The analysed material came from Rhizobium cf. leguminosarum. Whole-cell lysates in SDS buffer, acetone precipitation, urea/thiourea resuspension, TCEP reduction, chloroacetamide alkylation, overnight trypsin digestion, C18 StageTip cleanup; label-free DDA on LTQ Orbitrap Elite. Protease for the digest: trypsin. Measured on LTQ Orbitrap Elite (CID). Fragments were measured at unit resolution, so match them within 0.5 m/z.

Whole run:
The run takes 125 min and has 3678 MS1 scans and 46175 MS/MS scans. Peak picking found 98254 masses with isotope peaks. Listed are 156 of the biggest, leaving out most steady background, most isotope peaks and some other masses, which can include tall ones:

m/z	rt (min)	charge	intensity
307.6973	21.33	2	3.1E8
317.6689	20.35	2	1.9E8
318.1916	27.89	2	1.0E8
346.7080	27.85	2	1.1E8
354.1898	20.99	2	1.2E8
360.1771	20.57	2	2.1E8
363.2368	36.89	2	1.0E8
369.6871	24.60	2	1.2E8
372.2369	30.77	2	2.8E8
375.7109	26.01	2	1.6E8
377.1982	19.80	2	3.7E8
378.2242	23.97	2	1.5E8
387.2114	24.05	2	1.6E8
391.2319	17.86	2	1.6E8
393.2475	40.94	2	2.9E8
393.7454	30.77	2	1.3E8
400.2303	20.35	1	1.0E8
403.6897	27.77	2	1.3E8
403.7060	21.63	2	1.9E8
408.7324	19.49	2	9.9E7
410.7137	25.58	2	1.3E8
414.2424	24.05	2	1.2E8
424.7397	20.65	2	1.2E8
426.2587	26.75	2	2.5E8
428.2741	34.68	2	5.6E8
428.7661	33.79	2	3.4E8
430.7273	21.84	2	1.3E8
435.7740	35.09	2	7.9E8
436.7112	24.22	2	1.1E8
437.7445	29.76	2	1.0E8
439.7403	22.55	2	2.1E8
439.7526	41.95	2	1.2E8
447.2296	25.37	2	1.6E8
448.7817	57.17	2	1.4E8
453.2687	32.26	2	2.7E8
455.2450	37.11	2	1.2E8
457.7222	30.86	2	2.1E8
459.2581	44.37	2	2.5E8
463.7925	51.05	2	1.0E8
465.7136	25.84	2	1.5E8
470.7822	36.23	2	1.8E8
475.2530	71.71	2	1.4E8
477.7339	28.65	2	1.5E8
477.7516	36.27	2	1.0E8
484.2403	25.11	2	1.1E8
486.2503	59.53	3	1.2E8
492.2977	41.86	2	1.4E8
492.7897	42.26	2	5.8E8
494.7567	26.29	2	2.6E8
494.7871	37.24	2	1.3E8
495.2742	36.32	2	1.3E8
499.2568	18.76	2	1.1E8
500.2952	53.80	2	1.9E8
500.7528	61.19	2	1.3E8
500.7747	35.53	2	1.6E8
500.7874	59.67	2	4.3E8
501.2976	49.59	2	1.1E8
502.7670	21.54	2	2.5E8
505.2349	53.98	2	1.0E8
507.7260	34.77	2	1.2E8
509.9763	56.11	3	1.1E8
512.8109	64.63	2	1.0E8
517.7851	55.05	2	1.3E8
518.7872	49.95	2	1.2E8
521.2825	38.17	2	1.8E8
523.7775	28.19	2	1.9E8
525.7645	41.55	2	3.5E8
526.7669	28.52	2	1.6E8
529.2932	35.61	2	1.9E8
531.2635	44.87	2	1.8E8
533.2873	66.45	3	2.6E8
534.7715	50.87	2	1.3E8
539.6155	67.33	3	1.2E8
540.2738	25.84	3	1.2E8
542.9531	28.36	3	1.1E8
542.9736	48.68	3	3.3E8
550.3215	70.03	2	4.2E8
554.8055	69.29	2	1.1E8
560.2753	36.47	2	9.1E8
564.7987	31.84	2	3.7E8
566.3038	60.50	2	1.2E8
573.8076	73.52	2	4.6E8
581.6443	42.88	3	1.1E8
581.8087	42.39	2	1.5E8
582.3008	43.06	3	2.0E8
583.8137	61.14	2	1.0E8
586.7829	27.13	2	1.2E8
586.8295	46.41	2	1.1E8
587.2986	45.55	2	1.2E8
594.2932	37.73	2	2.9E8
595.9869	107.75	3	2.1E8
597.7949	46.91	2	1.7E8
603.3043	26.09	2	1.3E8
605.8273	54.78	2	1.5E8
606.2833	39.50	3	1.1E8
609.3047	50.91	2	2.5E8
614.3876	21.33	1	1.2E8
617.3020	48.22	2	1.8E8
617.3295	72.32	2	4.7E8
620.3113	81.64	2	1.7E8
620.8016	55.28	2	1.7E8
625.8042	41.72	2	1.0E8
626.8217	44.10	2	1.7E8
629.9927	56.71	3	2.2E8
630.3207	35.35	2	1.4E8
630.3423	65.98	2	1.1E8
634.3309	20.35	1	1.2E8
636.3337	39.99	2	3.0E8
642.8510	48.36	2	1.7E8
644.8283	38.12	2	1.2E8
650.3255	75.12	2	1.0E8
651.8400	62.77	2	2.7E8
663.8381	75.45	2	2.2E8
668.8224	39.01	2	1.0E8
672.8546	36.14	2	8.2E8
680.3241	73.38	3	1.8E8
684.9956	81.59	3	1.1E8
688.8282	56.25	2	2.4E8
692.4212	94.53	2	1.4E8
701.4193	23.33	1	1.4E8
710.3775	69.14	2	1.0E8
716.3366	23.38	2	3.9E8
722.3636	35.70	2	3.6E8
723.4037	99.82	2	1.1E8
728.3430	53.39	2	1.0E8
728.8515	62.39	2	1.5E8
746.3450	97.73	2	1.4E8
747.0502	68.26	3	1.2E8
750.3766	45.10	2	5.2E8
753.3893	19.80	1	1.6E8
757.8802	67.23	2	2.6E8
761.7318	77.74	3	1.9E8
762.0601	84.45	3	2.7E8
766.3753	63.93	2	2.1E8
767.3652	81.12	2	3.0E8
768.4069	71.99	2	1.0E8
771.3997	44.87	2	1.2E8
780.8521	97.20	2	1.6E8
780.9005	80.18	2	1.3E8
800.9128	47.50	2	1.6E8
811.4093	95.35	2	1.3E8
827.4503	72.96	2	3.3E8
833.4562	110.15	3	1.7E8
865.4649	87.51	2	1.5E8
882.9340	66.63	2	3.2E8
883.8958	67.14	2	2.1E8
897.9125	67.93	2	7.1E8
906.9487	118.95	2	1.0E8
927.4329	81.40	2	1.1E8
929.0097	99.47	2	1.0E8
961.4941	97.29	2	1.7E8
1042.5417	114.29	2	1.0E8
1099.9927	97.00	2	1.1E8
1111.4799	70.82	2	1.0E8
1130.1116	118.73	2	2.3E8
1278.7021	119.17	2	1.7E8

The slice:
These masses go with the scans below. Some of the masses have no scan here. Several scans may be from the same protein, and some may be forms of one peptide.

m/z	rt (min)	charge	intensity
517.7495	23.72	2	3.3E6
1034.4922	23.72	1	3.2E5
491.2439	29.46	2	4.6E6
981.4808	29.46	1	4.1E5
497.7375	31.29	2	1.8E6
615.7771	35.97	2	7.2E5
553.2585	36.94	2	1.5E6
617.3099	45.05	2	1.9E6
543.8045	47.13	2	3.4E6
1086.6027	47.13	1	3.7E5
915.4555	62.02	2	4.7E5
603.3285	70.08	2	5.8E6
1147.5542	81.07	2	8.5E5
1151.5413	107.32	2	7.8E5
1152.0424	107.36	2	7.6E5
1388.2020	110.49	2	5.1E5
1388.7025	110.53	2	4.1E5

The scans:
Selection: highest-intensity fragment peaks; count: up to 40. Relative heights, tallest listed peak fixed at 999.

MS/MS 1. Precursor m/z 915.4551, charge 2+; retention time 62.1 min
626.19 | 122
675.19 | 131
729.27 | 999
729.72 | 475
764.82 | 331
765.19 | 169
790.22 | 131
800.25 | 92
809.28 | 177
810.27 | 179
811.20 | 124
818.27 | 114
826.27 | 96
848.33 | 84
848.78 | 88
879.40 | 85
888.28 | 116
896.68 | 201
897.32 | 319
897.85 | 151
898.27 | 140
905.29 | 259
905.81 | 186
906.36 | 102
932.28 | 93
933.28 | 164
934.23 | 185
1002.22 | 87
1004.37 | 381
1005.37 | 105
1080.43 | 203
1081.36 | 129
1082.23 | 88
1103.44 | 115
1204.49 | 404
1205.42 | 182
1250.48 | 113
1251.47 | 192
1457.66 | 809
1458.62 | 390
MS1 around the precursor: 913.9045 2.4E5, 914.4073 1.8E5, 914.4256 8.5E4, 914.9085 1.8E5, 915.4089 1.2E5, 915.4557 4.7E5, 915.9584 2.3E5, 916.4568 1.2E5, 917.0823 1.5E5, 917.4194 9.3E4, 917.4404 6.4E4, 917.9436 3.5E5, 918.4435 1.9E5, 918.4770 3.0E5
ID: MVAAPGVTVVDDGTIDNR
Match confidence: 0.99
From: Metalloprotease TldD (tldD, A0A179BLJ6, Rhizobium leguminosarum)
Fragment matches: b_7 = 626.19, y_6 = 675.19, y_14²⁺ = 729.27, y_15²⁺ = 764.82, y_7 = 790.22, y_16²⁺ = 800.25, b_9 = 826.27, y_8-NH3 = 888.28, y_8 = 905.29, y_9 = 1004.37, y_9 13C = 1005.37, y_10 = 1103.44, y_11 = 1204.49, y_11 13C = 1205.42, y_14 = 1457.66, y_14 13C = 1458.62

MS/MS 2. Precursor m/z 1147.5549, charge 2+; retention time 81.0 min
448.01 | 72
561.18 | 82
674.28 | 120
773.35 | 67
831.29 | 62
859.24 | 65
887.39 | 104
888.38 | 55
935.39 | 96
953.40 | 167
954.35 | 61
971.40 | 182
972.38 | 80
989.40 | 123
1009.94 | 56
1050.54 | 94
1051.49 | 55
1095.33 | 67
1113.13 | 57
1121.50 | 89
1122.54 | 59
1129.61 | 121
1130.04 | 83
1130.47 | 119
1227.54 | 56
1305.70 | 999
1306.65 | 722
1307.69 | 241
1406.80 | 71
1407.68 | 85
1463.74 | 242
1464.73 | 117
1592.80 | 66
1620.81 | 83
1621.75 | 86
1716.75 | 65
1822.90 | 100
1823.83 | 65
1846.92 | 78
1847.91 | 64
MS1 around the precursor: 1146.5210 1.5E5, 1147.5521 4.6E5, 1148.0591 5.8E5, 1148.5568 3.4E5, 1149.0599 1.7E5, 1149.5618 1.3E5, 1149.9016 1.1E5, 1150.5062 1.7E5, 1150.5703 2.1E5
ID: GSITIDDEGTPSAYNVLIEN(+0.98)GK
Match confidence: 0.95
From: Metalloprotease TldD (tldD, A0A179BLJ6, Rhizobium leguminosarum)
Fragment matches: y_4 = 448.01, y_5 = 561.18, y_6 = 674.28, y_7 = 773.35, b_8 = 831.29, y_8 = 887.39, b_10-H2O = 971.40, b_10-H2O 13C = 972.38, b_10 = 989.40, y_19-H2O²⁺ = 1009.94, y_9 = 1050.54, y_9 13C = 1051.49, y_10 = 1121.50, y_10 13C = 1122.54, b_13-NH3 = 1227.54, y_12 = 1305.70, y_12 13C = 1306.65, y_13 = 1406.80, b_14 = 1407.68, y_14 = 1463.74, y_14 13C = 1464.73, b_16 = 1620.81, b_16 13C = 1621.75, b_17-NH3 = 1716.75, y_17 = 1822.90, y_17 13C = 1823.83, b_18 = 1846.92, b_18 13C = 1847.91

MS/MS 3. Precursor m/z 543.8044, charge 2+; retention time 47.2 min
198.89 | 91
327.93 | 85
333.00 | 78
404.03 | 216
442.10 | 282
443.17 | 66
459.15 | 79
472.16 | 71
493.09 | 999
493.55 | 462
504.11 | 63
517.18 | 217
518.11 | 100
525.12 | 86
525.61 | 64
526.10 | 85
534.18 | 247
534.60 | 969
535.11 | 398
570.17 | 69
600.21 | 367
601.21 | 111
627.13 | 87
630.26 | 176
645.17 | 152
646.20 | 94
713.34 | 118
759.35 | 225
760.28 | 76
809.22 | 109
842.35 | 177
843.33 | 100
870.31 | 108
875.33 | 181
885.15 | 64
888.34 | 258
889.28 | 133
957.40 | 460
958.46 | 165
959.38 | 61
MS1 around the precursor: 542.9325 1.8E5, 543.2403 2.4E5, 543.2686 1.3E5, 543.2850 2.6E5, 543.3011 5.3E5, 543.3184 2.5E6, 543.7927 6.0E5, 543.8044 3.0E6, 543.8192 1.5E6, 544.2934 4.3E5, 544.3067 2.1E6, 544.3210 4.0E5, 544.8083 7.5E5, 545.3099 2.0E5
ID: TPEEIIASVK
Match confidence: 0.95
From: Metalloprotease TldD (tldD, A0A179BLJ6, Rhizobium leguminosarum)
Fragment matches: b_2 = 198.89, b_3 = 327.93, y_3 = 333.00, y_4 = 404.03, y_9²⁺ = 493.09, y_5 = 517.18, y_5 13C = 518.11, p-H2O²⁺ = 534.60, b_5 = 570.17, y_6 = 630.26, y_7 = 759.35, y_7 13C = 760.28, y_8-H2O = 870.31, y_8 = 888.34, y_8 13C = 889.28

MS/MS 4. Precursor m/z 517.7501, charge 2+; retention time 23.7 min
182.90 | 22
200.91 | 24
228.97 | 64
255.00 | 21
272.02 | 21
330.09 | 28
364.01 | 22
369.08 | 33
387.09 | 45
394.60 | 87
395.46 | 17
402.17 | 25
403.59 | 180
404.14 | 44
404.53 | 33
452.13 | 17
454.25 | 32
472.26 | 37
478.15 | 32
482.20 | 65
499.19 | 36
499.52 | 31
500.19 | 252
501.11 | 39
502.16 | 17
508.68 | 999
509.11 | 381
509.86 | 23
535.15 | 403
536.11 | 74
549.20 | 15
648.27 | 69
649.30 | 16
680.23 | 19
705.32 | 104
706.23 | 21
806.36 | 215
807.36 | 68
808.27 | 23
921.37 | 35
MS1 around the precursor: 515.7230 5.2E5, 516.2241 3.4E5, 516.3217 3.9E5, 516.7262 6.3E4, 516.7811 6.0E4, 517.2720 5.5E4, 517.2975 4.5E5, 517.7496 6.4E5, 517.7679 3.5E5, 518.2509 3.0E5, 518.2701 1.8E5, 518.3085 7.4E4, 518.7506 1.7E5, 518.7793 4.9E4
ID: LDTGIGNC(+57.02)GK
Match confidence: 0.99
From: Metalloprotease TldD (tldD, A0A179BLJ6, Rhizobium leguminosarum)
Fragment matches: b_2 = 228.97, b_3 = 330.09, y_3 = 364.01, b_4-H2O = 369.08, b_4 = 387.09, y_8-H2O²⁺ = 394.60, y_8²⁺ = 403.59, a_5 = 472.26, y_4 = 478.15, b_5-H2O = 482.20, b_5 = 500.19, b_5 13C = 501.11, p-H2O²⁺ = 508.68, y_5 = 535.15, y_5 13C = 536.11, y_6 = 648.27, y_6 13C = 649.30, y_7 = 705.32, y_7 13C = 706.23, y_8 = 806.36, y_8 13C = 807.36, y_9 = 921.37

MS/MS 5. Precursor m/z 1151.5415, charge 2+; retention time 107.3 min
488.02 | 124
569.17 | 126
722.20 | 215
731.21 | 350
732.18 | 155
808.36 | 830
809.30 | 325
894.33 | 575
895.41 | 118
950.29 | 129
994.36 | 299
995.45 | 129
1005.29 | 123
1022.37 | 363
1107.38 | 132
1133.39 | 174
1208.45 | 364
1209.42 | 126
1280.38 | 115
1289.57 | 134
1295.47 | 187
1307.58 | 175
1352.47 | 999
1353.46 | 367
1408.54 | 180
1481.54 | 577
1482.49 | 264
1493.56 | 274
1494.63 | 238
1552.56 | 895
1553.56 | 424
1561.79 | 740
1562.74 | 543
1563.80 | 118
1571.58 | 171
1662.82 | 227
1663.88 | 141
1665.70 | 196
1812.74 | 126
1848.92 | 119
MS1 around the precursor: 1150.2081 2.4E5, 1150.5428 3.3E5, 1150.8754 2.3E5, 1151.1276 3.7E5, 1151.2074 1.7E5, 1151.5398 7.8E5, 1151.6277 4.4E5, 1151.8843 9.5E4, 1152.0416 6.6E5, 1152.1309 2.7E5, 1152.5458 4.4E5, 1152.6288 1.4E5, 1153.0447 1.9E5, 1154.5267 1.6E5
ID: IGFGDFIAEGSWQYGADEALR
Match confidence: 0.99
From: Metalloprotease TldD (tldD, A0A179BLJ6, Rhizobium leguminosarum)
Fragment matches: y_4 = 488.02, a_7 = 722.20, y_7 = 731.21, y_8 = 894.33, y_8 13C = 895.41, b_9 = 950.29, y_9-NH3 = 1005.29, y_9 = 1022.37, y_10 = 1208.45, y_10 13C = 1209.42, b_12 = 1280.38, y_11 = 1295.47, y_12 = 1352.47, y_12 13C = 1353.46, b_13 = 1408.54, y_13 = 1481.54, y_13 13C = 1482.49, y_14 = 1552.56, y_14 13C = 1553.56, b_14 = 1571.58, y_15 = 1665.70, y_16 = 1812.74

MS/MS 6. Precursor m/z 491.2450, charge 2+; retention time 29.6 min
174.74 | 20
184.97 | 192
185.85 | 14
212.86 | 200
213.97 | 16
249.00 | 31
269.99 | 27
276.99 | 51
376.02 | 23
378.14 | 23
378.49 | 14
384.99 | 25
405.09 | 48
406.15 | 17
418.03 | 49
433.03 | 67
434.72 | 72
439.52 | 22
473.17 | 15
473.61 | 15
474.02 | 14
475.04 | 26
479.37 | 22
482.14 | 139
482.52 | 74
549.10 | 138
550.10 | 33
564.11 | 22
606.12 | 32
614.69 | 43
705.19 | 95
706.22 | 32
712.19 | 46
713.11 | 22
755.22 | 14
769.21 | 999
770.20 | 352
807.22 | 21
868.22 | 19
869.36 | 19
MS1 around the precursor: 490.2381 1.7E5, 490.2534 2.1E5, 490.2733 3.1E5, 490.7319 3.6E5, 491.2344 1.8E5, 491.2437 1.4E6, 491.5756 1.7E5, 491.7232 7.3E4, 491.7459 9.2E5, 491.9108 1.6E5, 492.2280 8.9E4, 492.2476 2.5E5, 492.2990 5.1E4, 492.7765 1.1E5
ID: LVGYMQDR
Match confidence: 0.99
From: Metalloprotease TldD (tldD, A0A179BLJ6, Rhizobium leguminosarum)
Fragment matches: a_2 = 184.97, b_2 = 212.86, b_3 = 269.99, y_6-H2O²⁺ = 376.02, y_6²⁺ = 384.99, a_4 = 405.09, y_3 = 418.03, b_4 = 433.03, y_7²⁺ = 434.72, p-H2O²⁺ = 482.14, y_4 = 549.10, y_4 13C = 550.10, b_5 = 564.11, y_5 = 712.19, y_5 13C = 713.11, y_6 = 769.21, y_6 13C = 770.20, b_7 = 807.22

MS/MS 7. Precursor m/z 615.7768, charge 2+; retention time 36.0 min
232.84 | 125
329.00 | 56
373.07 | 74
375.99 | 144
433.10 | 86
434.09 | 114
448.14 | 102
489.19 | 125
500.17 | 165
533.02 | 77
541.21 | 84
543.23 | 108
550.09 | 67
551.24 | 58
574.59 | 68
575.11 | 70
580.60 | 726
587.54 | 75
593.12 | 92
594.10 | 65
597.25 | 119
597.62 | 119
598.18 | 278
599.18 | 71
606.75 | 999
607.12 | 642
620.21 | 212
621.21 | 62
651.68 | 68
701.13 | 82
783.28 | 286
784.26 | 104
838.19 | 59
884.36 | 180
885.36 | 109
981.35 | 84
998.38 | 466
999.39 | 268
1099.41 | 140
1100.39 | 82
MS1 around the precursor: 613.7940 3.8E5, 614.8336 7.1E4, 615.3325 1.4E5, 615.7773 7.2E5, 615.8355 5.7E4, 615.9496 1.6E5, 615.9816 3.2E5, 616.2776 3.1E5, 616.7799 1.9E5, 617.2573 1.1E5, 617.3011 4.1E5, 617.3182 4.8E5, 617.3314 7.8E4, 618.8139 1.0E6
ID: MTNTYMLGGDK
Match confidence: 0.99
From: Metalloprotease TldD (tldD, A0A179BLJ6, Rhizobium leguminosarum)
Fragment matches: b_3-H2O = 329.00, y_4 = 375.99, b_4 = 448.14, y_5 = 489.19, y_9²⁺ = 500.17, y_10-H2O²⁺ = 541.21, y_10²⁺ = 550.09, b_5-H2O = 593.12, p-H2O²⁺ = 606.75, y_6 = 620.21, y_6 13C = 621.21, y_7 = 783.28, y_7 13C = 784.26, b_7-NH3 = 838.19, y_8 = 884.36, y_8 13C = 885.36, y_9-NH3 = 981.35, y_9 = 998.38, y_9 13C = 999.39, y_10 = 1099.41, y_10 13C = 1100.39

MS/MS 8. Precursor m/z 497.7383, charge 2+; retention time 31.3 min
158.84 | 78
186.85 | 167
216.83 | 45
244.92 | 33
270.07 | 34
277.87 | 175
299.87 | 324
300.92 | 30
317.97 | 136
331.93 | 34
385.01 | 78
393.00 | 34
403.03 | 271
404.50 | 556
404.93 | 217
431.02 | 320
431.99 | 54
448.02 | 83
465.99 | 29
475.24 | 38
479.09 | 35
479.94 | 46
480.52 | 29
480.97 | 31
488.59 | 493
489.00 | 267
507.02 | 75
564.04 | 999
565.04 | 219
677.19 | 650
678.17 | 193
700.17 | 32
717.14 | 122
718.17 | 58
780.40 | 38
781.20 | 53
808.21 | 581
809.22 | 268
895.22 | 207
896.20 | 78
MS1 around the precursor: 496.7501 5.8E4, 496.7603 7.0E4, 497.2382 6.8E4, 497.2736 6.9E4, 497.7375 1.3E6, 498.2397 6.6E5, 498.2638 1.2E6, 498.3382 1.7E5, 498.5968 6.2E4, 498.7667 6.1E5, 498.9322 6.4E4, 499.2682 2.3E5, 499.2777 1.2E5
ID: VSMIGNDMK
Match confidence: 0.99
From: Metalloprotease TldD (tldD, A0A179BLJ6, Rhizobium leguminosarum)
Fragment matches: a_2 = 158.84, b_2 = 186.85, y_2 = 277.87, b_3-H2O = 299.87, b_3 = 317.97, y_3 = 393.00, a_4 = 403.03, y_7²⁺ = 404.50, b_4 = 431.02, b_4 13C = 431.99, y_8²⁺ = 448.02, p-H2O²⁺ = 488.59, y_4 = 507.02, y_5 = 564.04, y_5 13C = 565.04, y_6 = 677.19, y_6 13C = 678.17, b_7-NH3 = 700.17, b_7 = 717.14, b_7 13C = 718.17, y_7 = 808.21, y_7 13C = 809.22, y_8 = 895.22, y_8 13C = 896.20

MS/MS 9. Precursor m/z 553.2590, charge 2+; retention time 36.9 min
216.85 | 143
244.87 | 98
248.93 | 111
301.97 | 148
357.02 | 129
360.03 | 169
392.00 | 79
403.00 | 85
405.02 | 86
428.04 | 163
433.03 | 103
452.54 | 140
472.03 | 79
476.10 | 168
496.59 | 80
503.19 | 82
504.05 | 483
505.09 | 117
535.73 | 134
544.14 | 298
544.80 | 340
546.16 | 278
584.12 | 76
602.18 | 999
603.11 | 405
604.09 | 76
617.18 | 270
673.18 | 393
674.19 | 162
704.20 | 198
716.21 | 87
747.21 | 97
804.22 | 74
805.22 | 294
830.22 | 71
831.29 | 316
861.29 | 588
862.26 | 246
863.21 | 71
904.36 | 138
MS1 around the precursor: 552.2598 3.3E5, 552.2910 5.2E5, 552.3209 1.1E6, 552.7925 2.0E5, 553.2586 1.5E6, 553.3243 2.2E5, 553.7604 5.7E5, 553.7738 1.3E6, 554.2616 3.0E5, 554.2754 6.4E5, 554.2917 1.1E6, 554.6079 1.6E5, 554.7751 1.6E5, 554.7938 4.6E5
ID: LMGMAPTGN(+0.98)GR
Match confidence: 0.80
From: Metalloprotease TldD (tldD, A0A179BLJ6, Rhizobium leguminosarum), if the peptide is right
Fragment matches: b_2 = 244.87, b_3 = 301.97, a_4 = 405.02, b_4 = 433.03, a_5 = 476.10, y_10²⁺ = 496.59, b_5 = 504.05, y_5 = 505.09, p-H2O²⁺ = 544.14, y_6-H2O = 584.12, y_6 = 602.18, y_6 13C = 603.11, y_7 = 673.18, y_7 13C = 674.19, y_8 = 804.22, y_9 = 861.29, y_9 13C = 862.26

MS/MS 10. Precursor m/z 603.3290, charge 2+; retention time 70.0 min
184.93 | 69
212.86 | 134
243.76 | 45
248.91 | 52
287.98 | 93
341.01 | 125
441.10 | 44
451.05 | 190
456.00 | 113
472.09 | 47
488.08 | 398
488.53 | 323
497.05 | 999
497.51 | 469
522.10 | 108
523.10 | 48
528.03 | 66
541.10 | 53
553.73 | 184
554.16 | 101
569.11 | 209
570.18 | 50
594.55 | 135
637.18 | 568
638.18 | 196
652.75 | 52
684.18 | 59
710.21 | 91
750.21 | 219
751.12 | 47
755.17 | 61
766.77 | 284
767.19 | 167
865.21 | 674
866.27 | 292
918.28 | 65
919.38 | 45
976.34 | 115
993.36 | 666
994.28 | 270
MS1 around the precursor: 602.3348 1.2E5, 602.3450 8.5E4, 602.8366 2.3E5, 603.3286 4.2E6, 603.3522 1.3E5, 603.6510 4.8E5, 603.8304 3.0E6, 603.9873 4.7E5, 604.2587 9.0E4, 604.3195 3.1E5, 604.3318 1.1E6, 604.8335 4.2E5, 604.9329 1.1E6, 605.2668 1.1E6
ID: VLQDIDAYLR
Match confidence: 0.99
From: Metalloprotease TldD (tldD, A0A179BLJ6, Rhizobium leguminosarum)
Fragment matches: a_2 = 184.93, b_2 = 212.86, y_2 = 287.98, b_3 = 341.01, y_3 = 451.05, b_4 = 456.00, y_8-H2O²⁺ = 488.08, y_8²⁺ = 497.05, y_4 = 522.10, y_4 13C = 523.10, a_5 = 541.10, y_9²⁺ = 553.73, b_5 = 569.11, b_5 13C = 570.18, y_5 = 637.18, y_5 13C = 638.18, b_6 = 684.18, y_6 = 750.21, y_6 13C = 751.12, b_7 = 755.17, y_7 = 865.21, y_7 13C = 866.27, b_8 = 918.28, b_8 13C = 919.38, y_8-NH3 = 976.34, y_8 = 993.36, y_8 13C = 994.28

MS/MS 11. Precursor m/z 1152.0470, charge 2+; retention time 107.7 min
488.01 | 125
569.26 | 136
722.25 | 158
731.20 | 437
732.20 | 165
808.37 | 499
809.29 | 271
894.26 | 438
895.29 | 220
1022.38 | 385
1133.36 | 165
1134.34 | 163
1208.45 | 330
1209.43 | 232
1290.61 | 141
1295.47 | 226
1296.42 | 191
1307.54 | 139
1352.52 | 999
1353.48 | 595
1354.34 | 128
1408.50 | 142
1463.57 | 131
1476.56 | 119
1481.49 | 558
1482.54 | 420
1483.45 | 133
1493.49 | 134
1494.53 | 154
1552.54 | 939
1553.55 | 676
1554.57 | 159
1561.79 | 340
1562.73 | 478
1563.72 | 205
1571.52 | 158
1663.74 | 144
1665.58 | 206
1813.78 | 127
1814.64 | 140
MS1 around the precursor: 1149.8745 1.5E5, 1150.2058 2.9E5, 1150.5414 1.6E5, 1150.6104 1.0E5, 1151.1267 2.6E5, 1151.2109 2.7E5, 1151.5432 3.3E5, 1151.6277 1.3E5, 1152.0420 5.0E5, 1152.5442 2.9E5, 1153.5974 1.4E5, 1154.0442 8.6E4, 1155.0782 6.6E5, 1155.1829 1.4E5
ID: IGFGDFIAEGSWQYGADEALR at M+1
Match confidence: 0.99
From: Metalloprotease TldD (tldD, A0A179BLJ6, Rhizobium leguminosarum)
Fragment matches: y_4 = 488.01, a_7 = 722.25, y_7 = 731.20, y_8 = 894.26, y_8 13C = 895.29, y_9 = 1022.38, y_10 = 1208.45, y_10 13C = 1209.43, y_11 = 1295.47, y_11 13C = 1296.42, y_12 = 1352.52, y_12 13C = 1353.48, b_13 = 1408.50, y_13-H2O = 1463.57, y_13 = 1481.49, y_13 13C = 1482.54, y_14 = 1552.54, y_14 13C = 1553.55, b_14 = 1571.52, y_15 = 1665.58

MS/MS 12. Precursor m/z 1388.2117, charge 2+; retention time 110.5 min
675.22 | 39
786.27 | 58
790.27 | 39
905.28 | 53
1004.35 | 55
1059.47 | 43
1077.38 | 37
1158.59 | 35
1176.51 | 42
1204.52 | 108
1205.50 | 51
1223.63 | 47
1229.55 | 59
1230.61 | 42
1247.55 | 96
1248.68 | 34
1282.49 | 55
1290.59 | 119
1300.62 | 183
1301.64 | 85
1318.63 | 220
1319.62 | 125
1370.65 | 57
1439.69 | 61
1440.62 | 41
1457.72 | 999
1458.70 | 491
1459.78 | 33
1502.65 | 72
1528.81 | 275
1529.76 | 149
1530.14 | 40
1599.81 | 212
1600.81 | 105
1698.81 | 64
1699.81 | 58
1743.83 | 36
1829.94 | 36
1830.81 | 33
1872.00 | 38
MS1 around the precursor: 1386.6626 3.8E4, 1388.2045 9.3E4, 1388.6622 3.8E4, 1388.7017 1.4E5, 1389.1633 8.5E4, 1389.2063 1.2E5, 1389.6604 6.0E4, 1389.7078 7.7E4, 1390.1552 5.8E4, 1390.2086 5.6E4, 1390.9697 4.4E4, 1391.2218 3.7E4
Compared with scan 1, the neutral mass is about 945.51 Da heavier. The peaks in common include that scan's y_6, y_7, y_8, y_9, y_11 and y_14.
ID: TSAFAGLLGQMVAAPGVTVVDDGTIDNR
Match confidence: 0.90
From: Metalloprotease TldD (tldD, A0A179BLJ6, Rhizobium leguminosarum)
Fragment matches: y_6 = 675.22, y_7 = 790.27, y_8 = 905.28, y_9 = 1004.35, b_11-H2O = 1059.47, b_11 = 1077.38, b_12-H2O = 1158.59, b_12 = 1176.51, y_11 = 1204.52, y_11 13C = 1205.50, b_13-H2O = 1229.55, b_13 = 1247.55, b_13 13C = 1248.68, a_14 = 1290.59, b_14-H2O = 1300.62, b_14 = 1318.63, b_14 13C = 1319.62, y_14-H2O = 1439.69, y_14 = 1457.72, y_14 13C = 1458.70, y_15 = 1528.81, y_15 13C = 1529.76, y_16 = 1599.81, y_16 13C = 1600.81, y_17 = 1698.81, y_17 13C = 1699.81, a_19 = 1743.83, y_18 = 1829.94, y_18 13C = 1830.81

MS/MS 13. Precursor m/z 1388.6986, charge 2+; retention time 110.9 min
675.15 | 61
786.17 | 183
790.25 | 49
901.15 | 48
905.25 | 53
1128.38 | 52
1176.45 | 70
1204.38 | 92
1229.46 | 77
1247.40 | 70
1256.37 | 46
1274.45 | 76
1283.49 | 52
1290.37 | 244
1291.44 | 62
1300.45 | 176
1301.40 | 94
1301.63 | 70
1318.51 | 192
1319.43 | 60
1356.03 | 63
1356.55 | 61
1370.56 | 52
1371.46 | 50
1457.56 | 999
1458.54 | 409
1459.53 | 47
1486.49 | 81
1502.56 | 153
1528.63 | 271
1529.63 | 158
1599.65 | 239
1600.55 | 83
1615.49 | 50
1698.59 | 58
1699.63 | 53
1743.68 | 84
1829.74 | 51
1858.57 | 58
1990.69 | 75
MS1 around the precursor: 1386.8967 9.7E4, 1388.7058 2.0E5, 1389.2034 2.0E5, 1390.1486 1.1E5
ID: TSAFAGLLGQMVAAPGVTVVDDGTIDNR at M+1
Match confidence: 0.90
From: Metalloprotease TldD (tldD, A0A179BLJ6, Rhizobium leguminosarum)
Fragment matches: y_6 = 675.15, y_8 = 905.25, b_12 = 1176.45, y_11 = 1204.38, b_13-H2O = 1229.46, b_13 = 1247.40, b_14-H2O = 1300.45, b_14-H2O 13C = 1301.40, b_14 = 1318.51, b_14 13C = 1319.43, y_14 = 1457.56, y_14 13C = 1458.54, y_15 = 1528.63, y_15 13C = 1529.63, y_16 = 1599.65, y_16 13C = 1600.55, y_17 = 1698.59, y_17 13C = 1699.63, y_18 = 1829.74

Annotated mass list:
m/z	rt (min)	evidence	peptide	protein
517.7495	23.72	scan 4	LDTGIGNC(+57.02)GK	tldD
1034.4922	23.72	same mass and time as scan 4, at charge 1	LDTGIGNC(+57.02)GK	tldD
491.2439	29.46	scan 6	LVGYMQDR	tldD
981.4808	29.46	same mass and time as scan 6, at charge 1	LVGYMQDR	tldD
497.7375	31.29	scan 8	VSMIGNDMK	tldD
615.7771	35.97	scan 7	MTNTYMLGGDK	tldD
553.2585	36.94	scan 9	LMGMAPTGN(+0.98)GR (uncertain)	tldD, if the peptide is right
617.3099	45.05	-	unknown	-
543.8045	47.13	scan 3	TPEEIIASVK	tldD
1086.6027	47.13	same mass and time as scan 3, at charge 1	TPEEIIASVK	tldD
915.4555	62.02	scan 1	MVAAPGVTVVDDGTIDNR	tldD
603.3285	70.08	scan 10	VLQDIDAYLR	tldD
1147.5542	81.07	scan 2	GSITIDDEGTPSAYNVLIEN(+0.98)GK	tldD
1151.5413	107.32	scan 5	IGFGDFIAEGSWQYGADEALR	tldD
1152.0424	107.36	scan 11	IGFGDFIAEGSWQYGADEALR at M+1	tldD
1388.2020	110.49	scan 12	TSAFAGLLGQMVAAPGVTVVDDGTIDNR	tldD
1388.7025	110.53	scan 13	TSAFAGLLGQMVAAPGVTVVDDGTIDNR at M+1	tldD

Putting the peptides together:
- Scans 1, 2, 3, 4, 5, 6, 7, 8, 10, 11, 12 and 13: 10 peptides of Metalloprotease TldD (tldD, A0A179BLJ6, Rhizobium leguminosarum). These scans cover residues 130-139, 201-221, 267-294, 296-325, 352-372 and 427-445 of its 471 residues. Scan 9 may belong here too.